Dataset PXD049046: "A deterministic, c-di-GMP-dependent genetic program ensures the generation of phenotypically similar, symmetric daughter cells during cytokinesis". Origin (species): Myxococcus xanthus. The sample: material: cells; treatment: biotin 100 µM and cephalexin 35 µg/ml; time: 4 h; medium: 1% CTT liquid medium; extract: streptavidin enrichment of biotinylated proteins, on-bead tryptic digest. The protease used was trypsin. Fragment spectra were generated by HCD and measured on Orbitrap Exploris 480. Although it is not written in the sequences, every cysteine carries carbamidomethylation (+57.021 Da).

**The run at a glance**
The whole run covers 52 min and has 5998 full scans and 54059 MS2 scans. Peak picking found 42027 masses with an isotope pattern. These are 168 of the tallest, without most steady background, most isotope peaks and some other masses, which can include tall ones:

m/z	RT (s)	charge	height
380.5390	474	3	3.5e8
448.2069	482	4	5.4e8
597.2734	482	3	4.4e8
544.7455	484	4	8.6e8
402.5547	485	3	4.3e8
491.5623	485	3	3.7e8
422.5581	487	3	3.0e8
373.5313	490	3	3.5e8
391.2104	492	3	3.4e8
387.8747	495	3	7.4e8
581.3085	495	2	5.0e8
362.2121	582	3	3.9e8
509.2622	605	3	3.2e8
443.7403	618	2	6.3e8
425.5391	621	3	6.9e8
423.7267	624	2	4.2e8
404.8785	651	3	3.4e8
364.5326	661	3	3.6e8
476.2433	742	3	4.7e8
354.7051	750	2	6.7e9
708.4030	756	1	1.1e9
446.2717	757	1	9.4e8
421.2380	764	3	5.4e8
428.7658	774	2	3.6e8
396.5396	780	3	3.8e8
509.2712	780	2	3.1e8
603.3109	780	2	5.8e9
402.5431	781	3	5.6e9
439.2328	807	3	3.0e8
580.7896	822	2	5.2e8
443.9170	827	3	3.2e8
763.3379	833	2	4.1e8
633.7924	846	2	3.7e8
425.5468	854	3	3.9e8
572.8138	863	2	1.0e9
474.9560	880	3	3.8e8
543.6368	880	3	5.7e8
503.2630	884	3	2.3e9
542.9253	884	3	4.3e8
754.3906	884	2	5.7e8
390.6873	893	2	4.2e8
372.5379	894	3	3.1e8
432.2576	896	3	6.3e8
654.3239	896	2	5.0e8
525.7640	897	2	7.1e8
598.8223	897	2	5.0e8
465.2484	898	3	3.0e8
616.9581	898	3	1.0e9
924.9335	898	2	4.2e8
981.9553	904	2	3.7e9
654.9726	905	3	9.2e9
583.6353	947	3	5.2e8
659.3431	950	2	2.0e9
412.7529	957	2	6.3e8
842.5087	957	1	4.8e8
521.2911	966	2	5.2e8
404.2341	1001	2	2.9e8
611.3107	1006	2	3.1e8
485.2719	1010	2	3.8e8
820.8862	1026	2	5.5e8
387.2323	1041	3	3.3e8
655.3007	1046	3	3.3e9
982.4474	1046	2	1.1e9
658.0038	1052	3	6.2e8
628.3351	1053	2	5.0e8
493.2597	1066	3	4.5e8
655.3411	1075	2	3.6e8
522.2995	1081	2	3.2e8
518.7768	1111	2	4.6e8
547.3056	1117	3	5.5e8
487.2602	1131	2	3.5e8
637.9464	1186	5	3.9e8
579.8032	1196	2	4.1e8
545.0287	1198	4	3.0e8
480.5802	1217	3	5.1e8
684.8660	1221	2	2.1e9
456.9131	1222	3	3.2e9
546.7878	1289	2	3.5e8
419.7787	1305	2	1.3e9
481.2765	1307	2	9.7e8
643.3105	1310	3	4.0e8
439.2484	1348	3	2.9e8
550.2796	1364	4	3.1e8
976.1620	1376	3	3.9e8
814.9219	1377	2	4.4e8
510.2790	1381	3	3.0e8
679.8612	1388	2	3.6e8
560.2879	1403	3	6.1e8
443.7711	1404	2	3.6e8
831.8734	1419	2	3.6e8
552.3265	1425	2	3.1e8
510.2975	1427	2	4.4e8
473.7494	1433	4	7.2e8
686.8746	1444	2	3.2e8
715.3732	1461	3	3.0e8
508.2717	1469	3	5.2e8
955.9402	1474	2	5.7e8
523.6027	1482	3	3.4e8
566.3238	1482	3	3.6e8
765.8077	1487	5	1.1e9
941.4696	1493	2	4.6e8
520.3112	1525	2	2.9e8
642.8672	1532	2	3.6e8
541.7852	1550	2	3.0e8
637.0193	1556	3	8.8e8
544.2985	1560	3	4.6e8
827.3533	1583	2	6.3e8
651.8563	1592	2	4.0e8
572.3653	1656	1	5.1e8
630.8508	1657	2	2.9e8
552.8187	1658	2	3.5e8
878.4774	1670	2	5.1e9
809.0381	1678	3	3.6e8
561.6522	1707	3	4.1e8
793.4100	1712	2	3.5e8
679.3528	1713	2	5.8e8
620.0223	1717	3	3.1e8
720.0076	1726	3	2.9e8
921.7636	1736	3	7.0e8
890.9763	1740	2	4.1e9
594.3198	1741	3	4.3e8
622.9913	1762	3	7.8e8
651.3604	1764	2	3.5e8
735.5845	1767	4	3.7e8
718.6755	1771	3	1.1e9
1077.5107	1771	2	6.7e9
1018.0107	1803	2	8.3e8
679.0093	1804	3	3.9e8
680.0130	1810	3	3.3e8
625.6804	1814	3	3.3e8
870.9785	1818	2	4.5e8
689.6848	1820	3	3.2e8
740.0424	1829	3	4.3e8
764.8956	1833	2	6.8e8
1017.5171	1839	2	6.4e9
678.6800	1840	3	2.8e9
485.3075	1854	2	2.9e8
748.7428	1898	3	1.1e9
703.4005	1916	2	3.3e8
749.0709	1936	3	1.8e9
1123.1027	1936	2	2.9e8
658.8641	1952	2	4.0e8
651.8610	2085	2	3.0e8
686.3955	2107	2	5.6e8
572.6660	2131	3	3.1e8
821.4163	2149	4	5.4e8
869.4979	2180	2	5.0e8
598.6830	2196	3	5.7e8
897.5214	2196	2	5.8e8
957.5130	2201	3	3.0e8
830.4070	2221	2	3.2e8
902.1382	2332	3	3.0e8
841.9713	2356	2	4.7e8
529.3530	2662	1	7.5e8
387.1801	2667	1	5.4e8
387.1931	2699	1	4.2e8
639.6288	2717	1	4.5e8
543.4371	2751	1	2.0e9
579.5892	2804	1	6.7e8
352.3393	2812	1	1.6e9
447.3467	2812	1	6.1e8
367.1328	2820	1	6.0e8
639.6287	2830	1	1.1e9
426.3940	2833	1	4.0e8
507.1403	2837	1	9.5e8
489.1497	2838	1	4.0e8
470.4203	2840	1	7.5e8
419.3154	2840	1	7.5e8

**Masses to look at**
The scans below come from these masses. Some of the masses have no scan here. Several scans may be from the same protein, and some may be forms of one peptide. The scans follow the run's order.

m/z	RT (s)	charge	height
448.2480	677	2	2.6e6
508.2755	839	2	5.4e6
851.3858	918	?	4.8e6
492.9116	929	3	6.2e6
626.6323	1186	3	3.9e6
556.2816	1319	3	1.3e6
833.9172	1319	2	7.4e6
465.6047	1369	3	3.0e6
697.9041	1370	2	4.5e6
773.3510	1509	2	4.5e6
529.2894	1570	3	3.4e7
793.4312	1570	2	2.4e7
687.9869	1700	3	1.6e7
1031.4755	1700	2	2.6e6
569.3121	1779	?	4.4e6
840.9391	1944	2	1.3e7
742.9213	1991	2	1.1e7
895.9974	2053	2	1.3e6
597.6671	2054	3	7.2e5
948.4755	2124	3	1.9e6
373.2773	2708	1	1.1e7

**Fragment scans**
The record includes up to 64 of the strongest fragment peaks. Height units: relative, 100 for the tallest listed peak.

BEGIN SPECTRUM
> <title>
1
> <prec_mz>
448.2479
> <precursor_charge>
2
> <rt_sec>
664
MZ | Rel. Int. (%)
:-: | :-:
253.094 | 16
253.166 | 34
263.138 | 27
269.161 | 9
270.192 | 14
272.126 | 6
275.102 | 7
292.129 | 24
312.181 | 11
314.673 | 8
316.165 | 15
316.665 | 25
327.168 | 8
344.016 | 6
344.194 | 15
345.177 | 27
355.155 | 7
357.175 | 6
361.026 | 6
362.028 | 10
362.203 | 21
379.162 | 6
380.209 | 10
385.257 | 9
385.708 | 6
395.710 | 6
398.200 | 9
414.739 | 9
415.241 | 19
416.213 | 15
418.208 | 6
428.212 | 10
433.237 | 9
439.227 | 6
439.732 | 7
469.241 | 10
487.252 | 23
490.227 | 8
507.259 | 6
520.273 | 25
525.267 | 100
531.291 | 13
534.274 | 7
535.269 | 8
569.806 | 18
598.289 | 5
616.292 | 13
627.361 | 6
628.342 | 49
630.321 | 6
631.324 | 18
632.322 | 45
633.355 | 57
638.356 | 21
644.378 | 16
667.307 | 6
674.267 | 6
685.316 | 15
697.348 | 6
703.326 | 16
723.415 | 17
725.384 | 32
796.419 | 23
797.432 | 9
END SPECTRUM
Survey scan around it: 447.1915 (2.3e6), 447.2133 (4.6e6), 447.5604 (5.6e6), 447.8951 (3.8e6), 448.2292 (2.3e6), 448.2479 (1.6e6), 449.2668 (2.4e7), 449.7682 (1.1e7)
Candidate: VYLSGGTAK
Reliability: secure, 99%
Other contenders: none
Source protein: Pilus assembly protein PilM (BHS09_28900, A0AAE6G4R3)
Assignments: y7 (633.355) | b2 (263.138) | b5 (520.273) | y8 (796.419) | y5-NH3 (416.213) | y5 (433.237) | p-NH3++ (439.732)
Probably co-isolated: SKAEAESLYQSK, charge 3, m/z 447.56; its peaks: y3 (362.203) | b5 (487.252) | y4 (525.267) | b6 (616.292) | b7 (703.326) | y6 (725.384)

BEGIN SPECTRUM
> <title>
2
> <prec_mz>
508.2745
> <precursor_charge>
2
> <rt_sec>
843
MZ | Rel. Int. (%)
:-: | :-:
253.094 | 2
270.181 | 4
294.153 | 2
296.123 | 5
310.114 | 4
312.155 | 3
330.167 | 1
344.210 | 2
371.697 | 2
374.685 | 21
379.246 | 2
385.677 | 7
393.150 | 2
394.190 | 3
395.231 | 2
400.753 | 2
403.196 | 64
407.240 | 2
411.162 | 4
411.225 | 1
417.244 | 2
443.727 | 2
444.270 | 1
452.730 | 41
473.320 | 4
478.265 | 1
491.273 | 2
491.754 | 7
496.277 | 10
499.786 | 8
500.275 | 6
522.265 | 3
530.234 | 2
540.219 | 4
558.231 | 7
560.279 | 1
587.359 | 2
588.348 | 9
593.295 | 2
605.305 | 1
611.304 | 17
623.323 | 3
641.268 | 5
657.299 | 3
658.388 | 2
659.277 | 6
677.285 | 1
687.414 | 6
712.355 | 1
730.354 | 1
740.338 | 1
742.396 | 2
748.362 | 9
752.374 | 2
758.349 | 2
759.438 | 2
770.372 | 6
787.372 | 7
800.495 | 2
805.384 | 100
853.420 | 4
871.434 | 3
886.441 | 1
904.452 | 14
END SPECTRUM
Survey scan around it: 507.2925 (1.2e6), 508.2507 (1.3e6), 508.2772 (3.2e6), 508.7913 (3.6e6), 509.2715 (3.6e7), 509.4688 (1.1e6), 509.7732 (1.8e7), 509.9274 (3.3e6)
Candidate: not identified

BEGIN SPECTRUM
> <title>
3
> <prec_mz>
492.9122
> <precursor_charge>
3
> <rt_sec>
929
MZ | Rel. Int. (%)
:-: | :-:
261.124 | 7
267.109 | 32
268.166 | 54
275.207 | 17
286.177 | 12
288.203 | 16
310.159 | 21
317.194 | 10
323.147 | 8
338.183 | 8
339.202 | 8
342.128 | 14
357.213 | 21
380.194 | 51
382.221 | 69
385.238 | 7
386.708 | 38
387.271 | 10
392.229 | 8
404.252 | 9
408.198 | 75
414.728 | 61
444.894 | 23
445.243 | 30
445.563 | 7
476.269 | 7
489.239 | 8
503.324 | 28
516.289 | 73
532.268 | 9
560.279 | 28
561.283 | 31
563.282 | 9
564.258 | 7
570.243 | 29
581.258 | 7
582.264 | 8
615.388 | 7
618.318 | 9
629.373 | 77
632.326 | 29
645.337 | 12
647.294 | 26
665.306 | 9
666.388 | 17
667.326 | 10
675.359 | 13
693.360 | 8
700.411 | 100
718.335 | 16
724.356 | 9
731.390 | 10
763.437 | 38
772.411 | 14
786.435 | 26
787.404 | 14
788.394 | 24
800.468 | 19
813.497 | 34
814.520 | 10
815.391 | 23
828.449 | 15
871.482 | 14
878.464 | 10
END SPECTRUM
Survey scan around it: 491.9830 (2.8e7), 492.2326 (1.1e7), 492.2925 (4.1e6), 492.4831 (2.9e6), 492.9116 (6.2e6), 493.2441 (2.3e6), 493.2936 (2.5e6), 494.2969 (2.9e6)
Candidate: SGPDELDPYVEKK
Reliability: probable, 90%
Other contenders: none
Source protein: Tetratricopeptide repeat protein (BHS09_09520, A0A4Y6CXD6)
Assignments: y6++ (382.221) | y6 (763.437) | y4 (503.324) | y11+++ (444.894) | y2 (275.207) | y5 (666.388) | y7 (878.464) | y3 (404.252) | y10++ (618.318) | b6-H2O (581.258)
Probably co-isolated: ATIALAQAAR, charge 2, m/z 493.29; its peaks: b3 (286.177) | y3 (317.194) | b4 (357.213) | y5 (516.289) | y6 (629.373) | y7 (700.411) | y8 (813.497)

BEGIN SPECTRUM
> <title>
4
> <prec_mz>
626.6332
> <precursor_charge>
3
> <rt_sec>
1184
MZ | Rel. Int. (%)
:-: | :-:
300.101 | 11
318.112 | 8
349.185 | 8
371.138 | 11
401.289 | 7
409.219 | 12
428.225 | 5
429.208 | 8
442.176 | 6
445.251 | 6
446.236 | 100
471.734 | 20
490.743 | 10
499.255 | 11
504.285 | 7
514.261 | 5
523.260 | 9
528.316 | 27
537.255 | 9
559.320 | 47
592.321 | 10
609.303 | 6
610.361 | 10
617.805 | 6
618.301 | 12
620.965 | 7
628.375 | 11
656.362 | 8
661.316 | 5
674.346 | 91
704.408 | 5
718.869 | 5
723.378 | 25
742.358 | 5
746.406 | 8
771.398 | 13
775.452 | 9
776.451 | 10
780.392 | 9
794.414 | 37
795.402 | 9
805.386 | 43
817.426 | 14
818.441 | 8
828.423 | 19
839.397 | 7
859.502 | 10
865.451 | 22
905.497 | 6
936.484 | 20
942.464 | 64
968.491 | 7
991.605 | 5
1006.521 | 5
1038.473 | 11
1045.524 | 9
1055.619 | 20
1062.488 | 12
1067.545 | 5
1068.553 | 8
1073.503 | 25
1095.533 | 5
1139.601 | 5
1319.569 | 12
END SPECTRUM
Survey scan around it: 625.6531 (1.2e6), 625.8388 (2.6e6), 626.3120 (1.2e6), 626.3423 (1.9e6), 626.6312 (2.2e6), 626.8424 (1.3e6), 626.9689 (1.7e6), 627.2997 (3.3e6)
Candidate: not identified

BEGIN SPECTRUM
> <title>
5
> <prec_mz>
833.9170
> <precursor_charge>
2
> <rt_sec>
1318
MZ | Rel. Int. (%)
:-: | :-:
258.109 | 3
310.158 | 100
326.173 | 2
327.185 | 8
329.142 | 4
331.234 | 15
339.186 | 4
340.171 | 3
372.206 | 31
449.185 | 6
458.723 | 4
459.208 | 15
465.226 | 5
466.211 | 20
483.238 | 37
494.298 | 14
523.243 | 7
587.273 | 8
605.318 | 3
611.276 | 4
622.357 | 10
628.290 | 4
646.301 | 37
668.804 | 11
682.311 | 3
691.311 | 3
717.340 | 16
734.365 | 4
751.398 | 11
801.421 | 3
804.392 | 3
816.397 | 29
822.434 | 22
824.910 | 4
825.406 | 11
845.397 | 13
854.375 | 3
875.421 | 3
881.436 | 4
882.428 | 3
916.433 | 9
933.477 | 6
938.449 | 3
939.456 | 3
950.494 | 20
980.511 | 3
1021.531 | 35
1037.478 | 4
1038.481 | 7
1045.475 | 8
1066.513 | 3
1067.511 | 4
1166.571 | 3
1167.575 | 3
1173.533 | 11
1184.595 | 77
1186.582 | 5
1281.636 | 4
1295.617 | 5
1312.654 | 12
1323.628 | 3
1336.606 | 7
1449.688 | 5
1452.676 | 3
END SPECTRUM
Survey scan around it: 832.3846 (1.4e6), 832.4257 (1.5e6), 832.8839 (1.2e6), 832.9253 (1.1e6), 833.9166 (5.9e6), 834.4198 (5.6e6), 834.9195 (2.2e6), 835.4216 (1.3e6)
Candidate: K(bio)QYAQAEQYLAK
Reliability: probable, 90%
Other contenders: none
Source protein: Tetratricopeptide repeat protein (BHS09_09520, A0A4Y6CXD6)
Assignments: y10 (1184.595) | b2 (483.238) | b3 (646.301) | y9 (1021.531) | y7 (822.434) | y8 (950.494) | b2-NH3 (466.211) | b4 (717.340) | y3 (331.234) | y4 (494.298) | b5 (845.397) | y11 (1312.654) | p-NH3++ (825.406) | b8 (1173.533) | b9++ (668.804) | y6 (751.398) | y5 (622.357) | b6 (916.433) | a1 (327.185) | b7 (1045.475) | b8++ (587.273) | b7++ (523.243) | b9 (1336.606) | y11-NH3 (1295.617) | b2-H2O (465.226) | b10 (1449.688) | y6-NH3 (734.365) | p-H2O++ (824.910) | b6++ (458.723) | b3-H2O (628.290) | y10-NH3 (1167.575) | int EQ (258.109)

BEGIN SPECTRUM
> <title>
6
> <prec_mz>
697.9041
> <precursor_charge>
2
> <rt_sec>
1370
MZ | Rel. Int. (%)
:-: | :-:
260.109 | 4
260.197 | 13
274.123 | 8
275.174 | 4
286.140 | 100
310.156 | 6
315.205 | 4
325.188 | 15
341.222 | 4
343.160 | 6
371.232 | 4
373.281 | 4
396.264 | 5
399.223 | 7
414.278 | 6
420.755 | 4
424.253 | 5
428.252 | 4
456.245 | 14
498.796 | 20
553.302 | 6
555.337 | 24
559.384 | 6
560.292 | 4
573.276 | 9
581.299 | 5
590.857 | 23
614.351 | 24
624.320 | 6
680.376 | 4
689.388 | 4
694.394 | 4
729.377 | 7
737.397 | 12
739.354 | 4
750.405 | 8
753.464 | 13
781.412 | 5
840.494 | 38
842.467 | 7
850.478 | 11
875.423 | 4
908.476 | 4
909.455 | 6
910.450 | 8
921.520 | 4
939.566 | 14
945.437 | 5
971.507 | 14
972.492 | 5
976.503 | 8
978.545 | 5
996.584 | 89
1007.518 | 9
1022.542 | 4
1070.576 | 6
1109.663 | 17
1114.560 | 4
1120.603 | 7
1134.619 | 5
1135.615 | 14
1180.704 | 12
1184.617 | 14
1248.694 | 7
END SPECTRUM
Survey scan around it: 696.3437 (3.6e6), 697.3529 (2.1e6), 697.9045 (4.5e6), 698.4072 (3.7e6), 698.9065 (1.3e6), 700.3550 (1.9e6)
Candidate: DVAIGVSGHSVIIK
Reliability: secure, 99%
Other contenders: none
Source protein: Pilus assembly protein PilM (BHS09_28900, A0AAE6G4R3)
Assignments: b3 (286.140) | y10 (996.584) | y8 (840.494) | y11++ (555.337) | y12++ (590.857) | y10++ (498.796) | y11 (1109.663) | b5 (456.245) | b12 (1135.615) | y9 (939.566) | y7 (753.464) | y2 (260.197) | y12 (1180.704) | b4 (399.223) | b13 (1248.694) | y5 (559.384) | y3 (373.281) | a5 (428.252) | y8++ (420.755) | p-NH3++ (689.388)

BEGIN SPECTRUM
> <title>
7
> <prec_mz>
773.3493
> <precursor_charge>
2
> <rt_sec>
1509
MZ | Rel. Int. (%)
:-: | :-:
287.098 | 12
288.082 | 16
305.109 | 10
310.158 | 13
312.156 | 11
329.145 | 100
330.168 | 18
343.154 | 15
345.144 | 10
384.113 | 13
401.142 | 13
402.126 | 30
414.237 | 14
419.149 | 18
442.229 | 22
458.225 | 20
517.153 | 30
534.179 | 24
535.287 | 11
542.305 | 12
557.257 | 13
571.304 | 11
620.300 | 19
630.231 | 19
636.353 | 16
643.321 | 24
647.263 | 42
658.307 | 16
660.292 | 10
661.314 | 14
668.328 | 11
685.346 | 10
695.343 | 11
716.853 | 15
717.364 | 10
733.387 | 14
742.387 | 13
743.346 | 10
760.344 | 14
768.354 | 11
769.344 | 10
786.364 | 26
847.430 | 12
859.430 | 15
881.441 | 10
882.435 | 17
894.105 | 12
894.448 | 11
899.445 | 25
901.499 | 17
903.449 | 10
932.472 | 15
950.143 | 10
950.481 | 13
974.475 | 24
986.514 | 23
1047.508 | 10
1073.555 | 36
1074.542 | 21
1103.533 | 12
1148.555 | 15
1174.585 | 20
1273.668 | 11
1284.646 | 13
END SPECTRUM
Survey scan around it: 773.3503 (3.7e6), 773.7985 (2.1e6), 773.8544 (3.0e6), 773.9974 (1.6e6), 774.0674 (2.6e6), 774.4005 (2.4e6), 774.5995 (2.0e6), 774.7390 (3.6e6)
Candidate: DVNIDTQILDGGGND
Reliability: probable, 90%
Other contenders: none
Source protein: Pilus assembly protein PilM (BHS09_28900, A0AAE6G4R3)
Assignments: b3 (329.145) | y7 (647.263) | y6-NH3 (517.153) | y5-NH3 (402.126) | b7 (786.364) | b8 (899.445) | y6 (534.179) | b4 (442.229) | int IDTQ (458.225) | y7-NH3 (630.231) | int IDT (330.168) | y5 (419.149) | b6 (658.307) | y3-NH3 (288.082) | a4 (414.237) | y8 (760.344) | y5-H2O (401.142) | b5 (557.257) | y3-H2O (287.098) | b7-H2O (768.354) | int IDT-H2O (312.156) | b8-H2O (881.441) | y3 (305.109)

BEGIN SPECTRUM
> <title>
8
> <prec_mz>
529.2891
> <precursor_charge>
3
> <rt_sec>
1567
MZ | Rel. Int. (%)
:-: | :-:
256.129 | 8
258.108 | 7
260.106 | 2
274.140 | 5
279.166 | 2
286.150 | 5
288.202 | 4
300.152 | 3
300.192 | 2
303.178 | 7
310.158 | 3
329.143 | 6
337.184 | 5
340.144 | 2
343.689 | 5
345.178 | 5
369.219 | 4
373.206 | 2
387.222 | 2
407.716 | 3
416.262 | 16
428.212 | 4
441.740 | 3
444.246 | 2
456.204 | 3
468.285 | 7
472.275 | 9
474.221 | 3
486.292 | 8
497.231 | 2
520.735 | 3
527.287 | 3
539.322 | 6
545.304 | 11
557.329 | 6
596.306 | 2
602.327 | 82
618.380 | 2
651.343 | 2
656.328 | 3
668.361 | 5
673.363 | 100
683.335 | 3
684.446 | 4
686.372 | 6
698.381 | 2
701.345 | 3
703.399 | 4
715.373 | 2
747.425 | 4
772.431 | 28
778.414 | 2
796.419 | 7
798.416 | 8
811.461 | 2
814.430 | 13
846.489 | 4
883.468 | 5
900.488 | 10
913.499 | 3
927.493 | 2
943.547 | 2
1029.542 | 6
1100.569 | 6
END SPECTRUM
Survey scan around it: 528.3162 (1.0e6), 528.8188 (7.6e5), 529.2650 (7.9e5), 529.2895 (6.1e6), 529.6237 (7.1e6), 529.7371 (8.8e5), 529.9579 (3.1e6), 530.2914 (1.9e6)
Candidate: VLSSVAEQVAGEIQR
Reliability: secure, 99%
Other contenders: none
Source protein: Pilus assembly protein PilM (BHS09_28900, A0AAE6G4R3)
Assignments: y6 (673.363) | y5 (602.327) | y7 (772.431) | y3 (416.262) | b8 (814.430) | y4 (545.304) | y8 (900.488) | int SSV-H2O (256.129) | b5 (486.292) | y2 (303.178) | int EQ (258.108) | b8-H2O (796.419) | b5-H2O (468.285) | b6 (557.329) | y10 (1100.569) | b6-H2O (539.322) | b7 (686.372) | int AEQ (329.143) | y2-NH3 (286.150) | y6++ (337.184) | y8-NH3 (883.468) | int SSVA (345.178) | b7-H2O (668.361) | int SSV (274.140) | int VAEQ (428.212) | y8-H2O++ (441.740) | b9 (913.499) | b4 (387.222) | b3 (300.192)

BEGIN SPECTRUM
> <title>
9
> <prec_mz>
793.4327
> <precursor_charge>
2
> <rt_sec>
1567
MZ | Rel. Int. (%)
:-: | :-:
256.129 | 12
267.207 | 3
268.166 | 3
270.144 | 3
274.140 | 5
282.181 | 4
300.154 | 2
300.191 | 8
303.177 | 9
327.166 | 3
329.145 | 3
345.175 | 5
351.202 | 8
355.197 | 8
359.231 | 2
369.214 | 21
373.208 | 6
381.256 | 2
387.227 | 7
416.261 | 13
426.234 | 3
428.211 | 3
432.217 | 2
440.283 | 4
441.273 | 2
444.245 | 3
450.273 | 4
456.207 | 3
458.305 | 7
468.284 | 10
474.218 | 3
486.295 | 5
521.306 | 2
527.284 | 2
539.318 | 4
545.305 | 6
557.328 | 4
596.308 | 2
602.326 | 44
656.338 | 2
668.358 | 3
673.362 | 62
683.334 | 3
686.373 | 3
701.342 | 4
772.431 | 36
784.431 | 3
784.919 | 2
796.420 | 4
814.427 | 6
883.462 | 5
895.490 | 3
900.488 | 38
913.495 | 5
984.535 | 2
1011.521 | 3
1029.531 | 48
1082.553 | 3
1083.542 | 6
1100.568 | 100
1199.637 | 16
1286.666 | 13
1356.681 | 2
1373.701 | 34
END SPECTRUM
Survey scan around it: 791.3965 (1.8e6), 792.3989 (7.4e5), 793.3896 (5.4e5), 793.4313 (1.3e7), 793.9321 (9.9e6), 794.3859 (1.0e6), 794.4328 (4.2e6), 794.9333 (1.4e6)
The same neutral mass as scan 8, at another charge and at about the same time. Recurring here: scan 8's y2, y3, y4, y5, y6, y7, y8 and y10.
Candidate: VLSSVAEQVAGEIQR
Reliability: secure, 99%
Other contenders: none
Source protein: Pilus assembly protein PilM (BHS09_28900, A0AAE6G4R3)
Assignments: y10 (1100.568) | y6 (673.362) | y9 (1029.531) | y5 (602.326) | y8 (900.488) | y7 (772.431) | y13 (1373.701) | b4-H2O (369.214) | y11 (1199.637) | y3 (416.261) | y12 (1286.666) | int SSV-H2O (256.129) | b5-H2O (468.284) | y2 (303.177) | b3 (300.191) | b4 (387.227) | y4 (545.305) | b8 (814.427) | y10-NH3 (1083.542) | int SSVA (345.175) | b5 (486.295) | int SSV (274.140) | b9 (913.495) | y8-NH3 (883.462) | b6-H2O (539.318) | b6 (557.328) | b8-H2O (796.420) | b3-H2O (282.181) | y9-H2O (1011.521) | int AEQ (329.145) | b7-H2O (668.358) | p-H2O++ (784.431) | int VAEQ (428.211) | b9-H2O (895.490) | b7 (686.373) | y10-H2O (1082.553) | b10 (984.535) | int VAE (300.154) | a4 (359.231) | y13-NH3 (1356.681) | p-NH3++ (784.919) | y6-NH3 (656.338)

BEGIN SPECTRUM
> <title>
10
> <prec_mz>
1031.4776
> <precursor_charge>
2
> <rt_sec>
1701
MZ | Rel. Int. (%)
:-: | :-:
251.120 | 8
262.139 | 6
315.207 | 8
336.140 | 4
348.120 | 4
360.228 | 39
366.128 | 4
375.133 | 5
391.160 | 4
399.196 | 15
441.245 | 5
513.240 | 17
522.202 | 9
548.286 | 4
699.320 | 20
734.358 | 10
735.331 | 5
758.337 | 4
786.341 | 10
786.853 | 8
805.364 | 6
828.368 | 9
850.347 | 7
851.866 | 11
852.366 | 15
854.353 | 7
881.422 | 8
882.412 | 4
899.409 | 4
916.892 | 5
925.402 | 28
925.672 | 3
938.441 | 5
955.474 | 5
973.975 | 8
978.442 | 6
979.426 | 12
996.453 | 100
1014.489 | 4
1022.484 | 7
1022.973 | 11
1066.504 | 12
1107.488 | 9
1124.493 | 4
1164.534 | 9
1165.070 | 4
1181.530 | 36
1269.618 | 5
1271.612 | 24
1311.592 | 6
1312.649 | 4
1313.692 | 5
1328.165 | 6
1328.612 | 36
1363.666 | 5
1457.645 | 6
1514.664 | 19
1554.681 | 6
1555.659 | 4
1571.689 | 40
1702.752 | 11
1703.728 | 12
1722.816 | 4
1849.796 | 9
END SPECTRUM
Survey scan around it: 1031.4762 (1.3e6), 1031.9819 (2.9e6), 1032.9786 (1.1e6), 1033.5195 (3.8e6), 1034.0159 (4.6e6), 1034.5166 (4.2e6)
Candidate: LVFMGGEFGQPAEWNHDK
Reliability: secure, 99%
Other contenders: none
Source protein: 1,4-alpha-glucan branching enzyme GlgB (glgB, Q1D654)
Assignments: y8 (996.453) | y14 (1571.689) | b3 (360.228) | y10 (1181.530) | y11 (1328.612) | y16++ (925.402) | y5 (699.320) | y13 (1514.664) | y4 (513.240) | y15++ isotope (852.366) | y3 (399.196) | b10 (1066.504) | y8-NH3 (979.426) | p-NH3++ (1022.973) | y15++ (851.866) | y14++ (786.341) | b7 (734.358) | y9-NH3 (1107.488) | y6 (828.368) | y16 (1849.796) | b8 (881.422) | p-H2O++ (1022.484) | y12 (1457.645) | y8-H2O (978.442) | y2 (262.139) | y16-NH3++ (916.892) | int MGGE (375.133) | b9 (938.441) | y7 (899.409) | b5 (548.286) | int FMG (336.140) | int GGEF (391.160)

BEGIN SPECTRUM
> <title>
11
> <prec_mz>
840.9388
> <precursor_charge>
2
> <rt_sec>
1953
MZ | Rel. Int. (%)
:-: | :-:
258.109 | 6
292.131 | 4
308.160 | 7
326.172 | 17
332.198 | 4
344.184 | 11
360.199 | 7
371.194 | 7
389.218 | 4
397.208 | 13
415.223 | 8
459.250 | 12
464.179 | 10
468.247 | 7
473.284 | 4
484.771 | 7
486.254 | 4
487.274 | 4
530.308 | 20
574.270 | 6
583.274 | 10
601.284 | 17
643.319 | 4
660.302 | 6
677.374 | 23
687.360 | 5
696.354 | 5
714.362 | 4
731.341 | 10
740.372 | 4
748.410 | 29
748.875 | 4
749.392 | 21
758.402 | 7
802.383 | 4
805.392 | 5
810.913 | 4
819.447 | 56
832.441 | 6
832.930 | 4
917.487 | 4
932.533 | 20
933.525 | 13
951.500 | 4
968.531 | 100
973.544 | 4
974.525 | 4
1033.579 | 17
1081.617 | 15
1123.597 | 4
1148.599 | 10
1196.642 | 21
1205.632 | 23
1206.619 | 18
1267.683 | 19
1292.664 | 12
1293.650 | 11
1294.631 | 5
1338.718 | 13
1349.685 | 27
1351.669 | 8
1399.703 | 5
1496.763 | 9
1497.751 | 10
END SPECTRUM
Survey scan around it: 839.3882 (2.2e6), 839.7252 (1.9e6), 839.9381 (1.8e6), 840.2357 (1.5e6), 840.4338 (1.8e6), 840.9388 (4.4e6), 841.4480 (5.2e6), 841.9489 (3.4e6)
Candidate: ALFGSGDTIAAFGLNAR
Reliability: secure, 99%
Other contenders: none
Source protein: Uncharacterized protein (BHS09_37100, A0AAE6G759)
Assignments: y8 (819.447) | y7 (748.410) | y14 (1349.685) | y12 (1205.632) | y6 (677.374) | y5 (530.308) | y9 (932.533) | y10 (1033.579) | y13 (1292.664) | b8-H2O (731.341) | y11 (1148.599) | y15 (1496.763) | y3 (360.199) | b4 (389.218) | b3 (332.198) | int FGS (292.131) | y4 (473.284) | y15-NH3++ (740.372) | y15++ (748.875)

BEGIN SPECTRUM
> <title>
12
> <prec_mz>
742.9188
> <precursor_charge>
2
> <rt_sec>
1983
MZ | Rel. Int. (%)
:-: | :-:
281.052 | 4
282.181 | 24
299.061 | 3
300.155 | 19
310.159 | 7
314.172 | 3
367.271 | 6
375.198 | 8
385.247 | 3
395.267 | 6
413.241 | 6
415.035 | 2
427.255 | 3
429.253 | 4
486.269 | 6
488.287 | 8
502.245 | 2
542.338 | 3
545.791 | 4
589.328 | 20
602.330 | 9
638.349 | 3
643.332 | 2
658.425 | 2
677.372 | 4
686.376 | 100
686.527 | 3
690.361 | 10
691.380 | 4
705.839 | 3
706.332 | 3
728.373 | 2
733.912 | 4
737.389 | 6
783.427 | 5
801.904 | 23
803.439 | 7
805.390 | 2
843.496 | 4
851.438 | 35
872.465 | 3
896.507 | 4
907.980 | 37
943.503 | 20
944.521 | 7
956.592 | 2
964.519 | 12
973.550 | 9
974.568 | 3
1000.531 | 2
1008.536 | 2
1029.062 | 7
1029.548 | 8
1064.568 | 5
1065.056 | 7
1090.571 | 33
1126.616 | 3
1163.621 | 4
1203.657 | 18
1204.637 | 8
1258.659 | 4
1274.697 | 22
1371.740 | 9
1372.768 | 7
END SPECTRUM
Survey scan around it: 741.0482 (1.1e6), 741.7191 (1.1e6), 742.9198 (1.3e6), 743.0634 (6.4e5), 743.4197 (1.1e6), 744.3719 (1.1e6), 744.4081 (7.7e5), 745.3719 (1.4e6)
Candidate: IPALFK(bio)TIEAR
Reliability: probable, 90%
Other contenders: none
Source protein: Pilus assembly protein PilM (BHS09_28900, A0AAE6G4R3)
Assignments: y10++ (686.376) | y7 (1090.571) | b3 (282.181) | y9 (1274.697) | y6 (943.503) | y5 (589.328) | y8 (1203.657) | y10 (1371.740) | y8++ (602.330) | y4 (488.287) | y3 (375.198) | b4 (395.267) | a4 (367.271) | int PALFK(bio) (783.427) | y7++ (545.791) | y10-H2O++ (677.372) | p-H2O++ (733.912) | b6 (896.507) | int IEA (314.172) | b5 (542.338) | int FK(bio) (502.245)

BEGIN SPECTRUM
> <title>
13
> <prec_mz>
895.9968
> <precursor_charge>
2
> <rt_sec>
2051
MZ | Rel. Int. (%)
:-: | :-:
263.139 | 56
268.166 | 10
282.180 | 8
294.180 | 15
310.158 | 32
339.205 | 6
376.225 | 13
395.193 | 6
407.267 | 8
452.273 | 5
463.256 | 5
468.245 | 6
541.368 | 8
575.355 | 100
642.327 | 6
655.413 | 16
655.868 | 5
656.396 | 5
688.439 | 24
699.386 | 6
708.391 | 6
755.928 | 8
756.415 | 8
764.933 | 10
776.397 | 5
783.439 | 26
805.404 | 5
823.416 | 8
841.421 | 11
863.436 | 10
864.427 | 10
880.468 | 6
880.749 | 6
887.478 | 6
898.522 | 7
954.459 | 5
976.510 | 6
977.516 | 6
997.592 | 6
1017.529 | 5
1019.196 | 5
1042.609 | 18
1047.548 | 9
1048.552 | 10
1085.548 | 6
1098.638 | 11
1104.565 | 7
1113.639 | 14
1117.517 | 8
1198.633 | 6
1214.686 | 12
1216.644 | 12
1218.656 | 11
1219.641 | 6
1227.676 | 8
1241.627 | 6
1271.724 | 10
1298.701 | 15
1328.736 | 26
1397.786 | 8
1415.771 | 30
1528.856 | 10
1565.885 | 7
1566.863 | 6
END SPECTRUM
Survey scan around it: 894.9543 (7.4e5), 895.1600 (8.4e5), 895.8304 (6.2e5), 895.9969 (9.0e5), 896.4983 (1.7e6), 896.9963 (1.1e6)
Relative to scan 1, the neutral mass is about 895.50 Da heavier. Recurring here: scan 1's b2. Shifted by that mass: that scan's y5 to 1328.736 (y11 here), y7 to 1528.856 (y13 here).
Candidate: VYLSGGTAK(bio)IPALFK
Reliability: probable, 90%
Other contenders: none
Source protein: Pilus assembly protein PilM (BHS09_28900, A0AAE6G4R3)
Assignments: y5 (575.355) | b2 (263.139) | y12 (1415.771) | y11 (1328.736) | y6 (688.439) | y7 (1042.609) | y2 (294.180) | y8 (1113.639) | b3 (376.225) | b10 (1216.644) | y9 (1214.686) | y13 (1528.856) | y13++ (764.933) | y10 (1271.724) | y13-NH3++ (756.415) | int IPA (282.180) | y13-H2O++ (755.928) | y3 (407.267) | b10-H2O (1198.633) | p-NH3++ (887.478) | y12++ (708.391) | y12-H2O++ (699.386) | b9-H2O (1085.548) | b4 (463.256) | y11-H2O++ (655.868)

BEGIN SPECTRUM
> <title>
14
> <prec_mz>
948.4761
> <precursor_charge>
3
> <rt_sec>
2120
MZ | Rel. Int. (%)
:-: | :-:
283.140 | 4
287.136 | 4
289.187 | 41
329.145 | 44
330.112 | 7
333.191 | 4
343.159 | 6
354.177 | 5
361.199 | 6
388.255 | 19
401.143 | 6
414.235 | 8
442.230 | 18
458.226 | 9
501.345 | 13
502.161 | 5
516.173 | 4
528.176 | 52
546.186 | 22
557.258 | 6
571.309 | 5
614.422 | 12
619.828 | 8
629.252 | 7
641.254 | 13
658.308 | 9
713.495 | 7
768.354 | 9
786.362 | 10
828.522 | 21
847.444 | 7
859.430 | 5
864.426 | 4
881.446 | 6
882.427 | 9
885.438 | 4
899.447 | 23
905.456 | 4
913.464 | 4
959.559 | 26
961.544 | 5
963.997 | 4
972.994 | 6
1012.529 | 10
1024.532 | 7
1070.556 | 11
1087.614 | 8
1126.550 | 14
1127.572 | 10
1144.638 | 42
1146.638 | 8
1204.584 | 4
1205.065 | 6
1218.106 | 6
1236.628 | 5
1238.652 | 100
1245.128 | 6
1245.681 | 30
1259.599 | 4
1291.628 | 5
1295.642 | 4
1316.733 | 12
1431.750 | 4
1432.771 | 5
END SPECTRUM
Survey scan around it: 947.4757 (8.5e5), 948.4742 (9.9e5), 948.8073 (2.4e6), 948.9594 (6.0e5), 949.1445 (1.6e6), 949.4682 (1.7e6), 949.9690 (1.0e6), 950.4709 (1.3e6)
Compared with scan 7, this peptide measures about 1297.72 Da heavier. Shared peaks include scan 7's b3, b4, b5, b6, b7 and b8.
Candidate: DVNIDTQILDGGGNDATGQMDVLLVAAK
Reliability: secure, 99%
Other contenders: none
Source protein: Pilus assembly protein PilM (BHS09_28900, A0AAE6G4R3)
Assignments: b3 (329.145) | y11 (1144.638) | y3 (289.187) | y12 (1245.681) | y9 (959.559) | b8 (899.447) | y8 (828.522) | y4 (388.255) | b4 (442.230) | y5 (501.345) | y6 (614.422) | y13 (1316.733) | b7 (786.362) | b9 (1012.529) | b10 (1127.572) | b7-H2O (768.354) | int IDTQ (458.226) | b6 (658.308) | b8-NH3 (882.427) | y10 (1087.614) | a4 (414.235) | y7 (713.495) | int NID (343.159) | b5 (557.258) | y20++ (972.994) | b8-H2O (881.446) | y14 (1431.750) | int TGQ (287.136)

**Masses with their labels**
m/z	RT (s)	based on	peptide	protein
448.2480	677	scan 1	VYLSGGTAK	Pilus assembly protein PilM (A0AAE6G4R3)
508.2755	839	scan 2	not assigned	-
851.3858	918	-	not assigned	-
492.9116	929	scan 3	SGPDELDPYVEKK	Tetratricopeptide repeat protein (A0A4Y6CXD6)
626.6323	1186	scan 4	not assigned	-
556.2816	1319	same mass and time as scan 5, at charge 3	K(bio)QYAQAEQYLAK	Tetratricopeptide repeat protein (A0A4Y6CXD6)
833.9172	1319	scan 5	K(bio)QYAQAEQYLAK	Tetratricopeptide repeat protein (A0A4Y6CXD6)
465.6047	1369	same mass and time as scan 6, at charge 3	DVAIGVSGHSVIIK	Pilus assembly protein PilM (A0AAE6G4R3)
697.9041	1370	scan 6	DVAIGVSGHSVIIK	Pilus assembly protein PilM (A0AAE6G4R3)
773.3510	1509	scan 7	DVNIDTQILDGGGND	Pilus assembly protein PilM (A0AAE6G4R3)
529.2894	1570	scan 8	VLSSVAEQVAGEIQR	Pilus assembly protein PilM (A0AAE6G4R3)
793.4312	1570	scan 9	VLSSVAEQVAGEIQR	Pilus assembly protein PilM (A0AAE6G4R3)
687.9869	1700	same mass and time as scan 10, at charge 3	LVFMGGEFGQPAEWNHDK	glgB
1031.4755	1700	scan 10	LVFMGGEFGQPAEWNHDK	glgB
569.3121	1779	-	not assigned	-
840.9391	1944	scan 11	ALFGSGDTIAAFGLNAR	Uncharacterized protein (A0AAE6G759)
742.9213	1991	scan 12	IPALFK(bio)TIEAR	Pilus assembly protein PilM (A0AAE6G4R3)
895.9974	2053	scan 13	VYLSGGTAK(bio)IPALFK	Pilus assembly protein PilM (A0AAE6G4R3)
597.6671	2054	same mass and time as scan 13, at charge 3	VYLSGGTAK(bio)IPALFK	Pilus assembly protein PilM (A0AAE6G4R3)
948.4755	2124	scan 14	DVNIDTQILDGGGNDATGQMDVLLVAAK	Pilus assembly protein PilM (A0AAE6G4R3)
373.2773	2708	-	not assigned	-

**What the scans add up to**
- Scans 1, 6, 7, 8, 9, 12, 13 and 14: 7 peptides of Pilus assembly protein PilM (BHS09_28900, A0AAE6G4R3). These scans cover residues 76-89, 119-146, 261-275 and 292-311 of its 360 residues.
- Scans 3 and 5: 2 peptides of Tetratricopeptide repeat protein (BHS09_09520, A0A4Y6CXD6). These scans cover residues 19-30 and 105-117 of its 240 residues.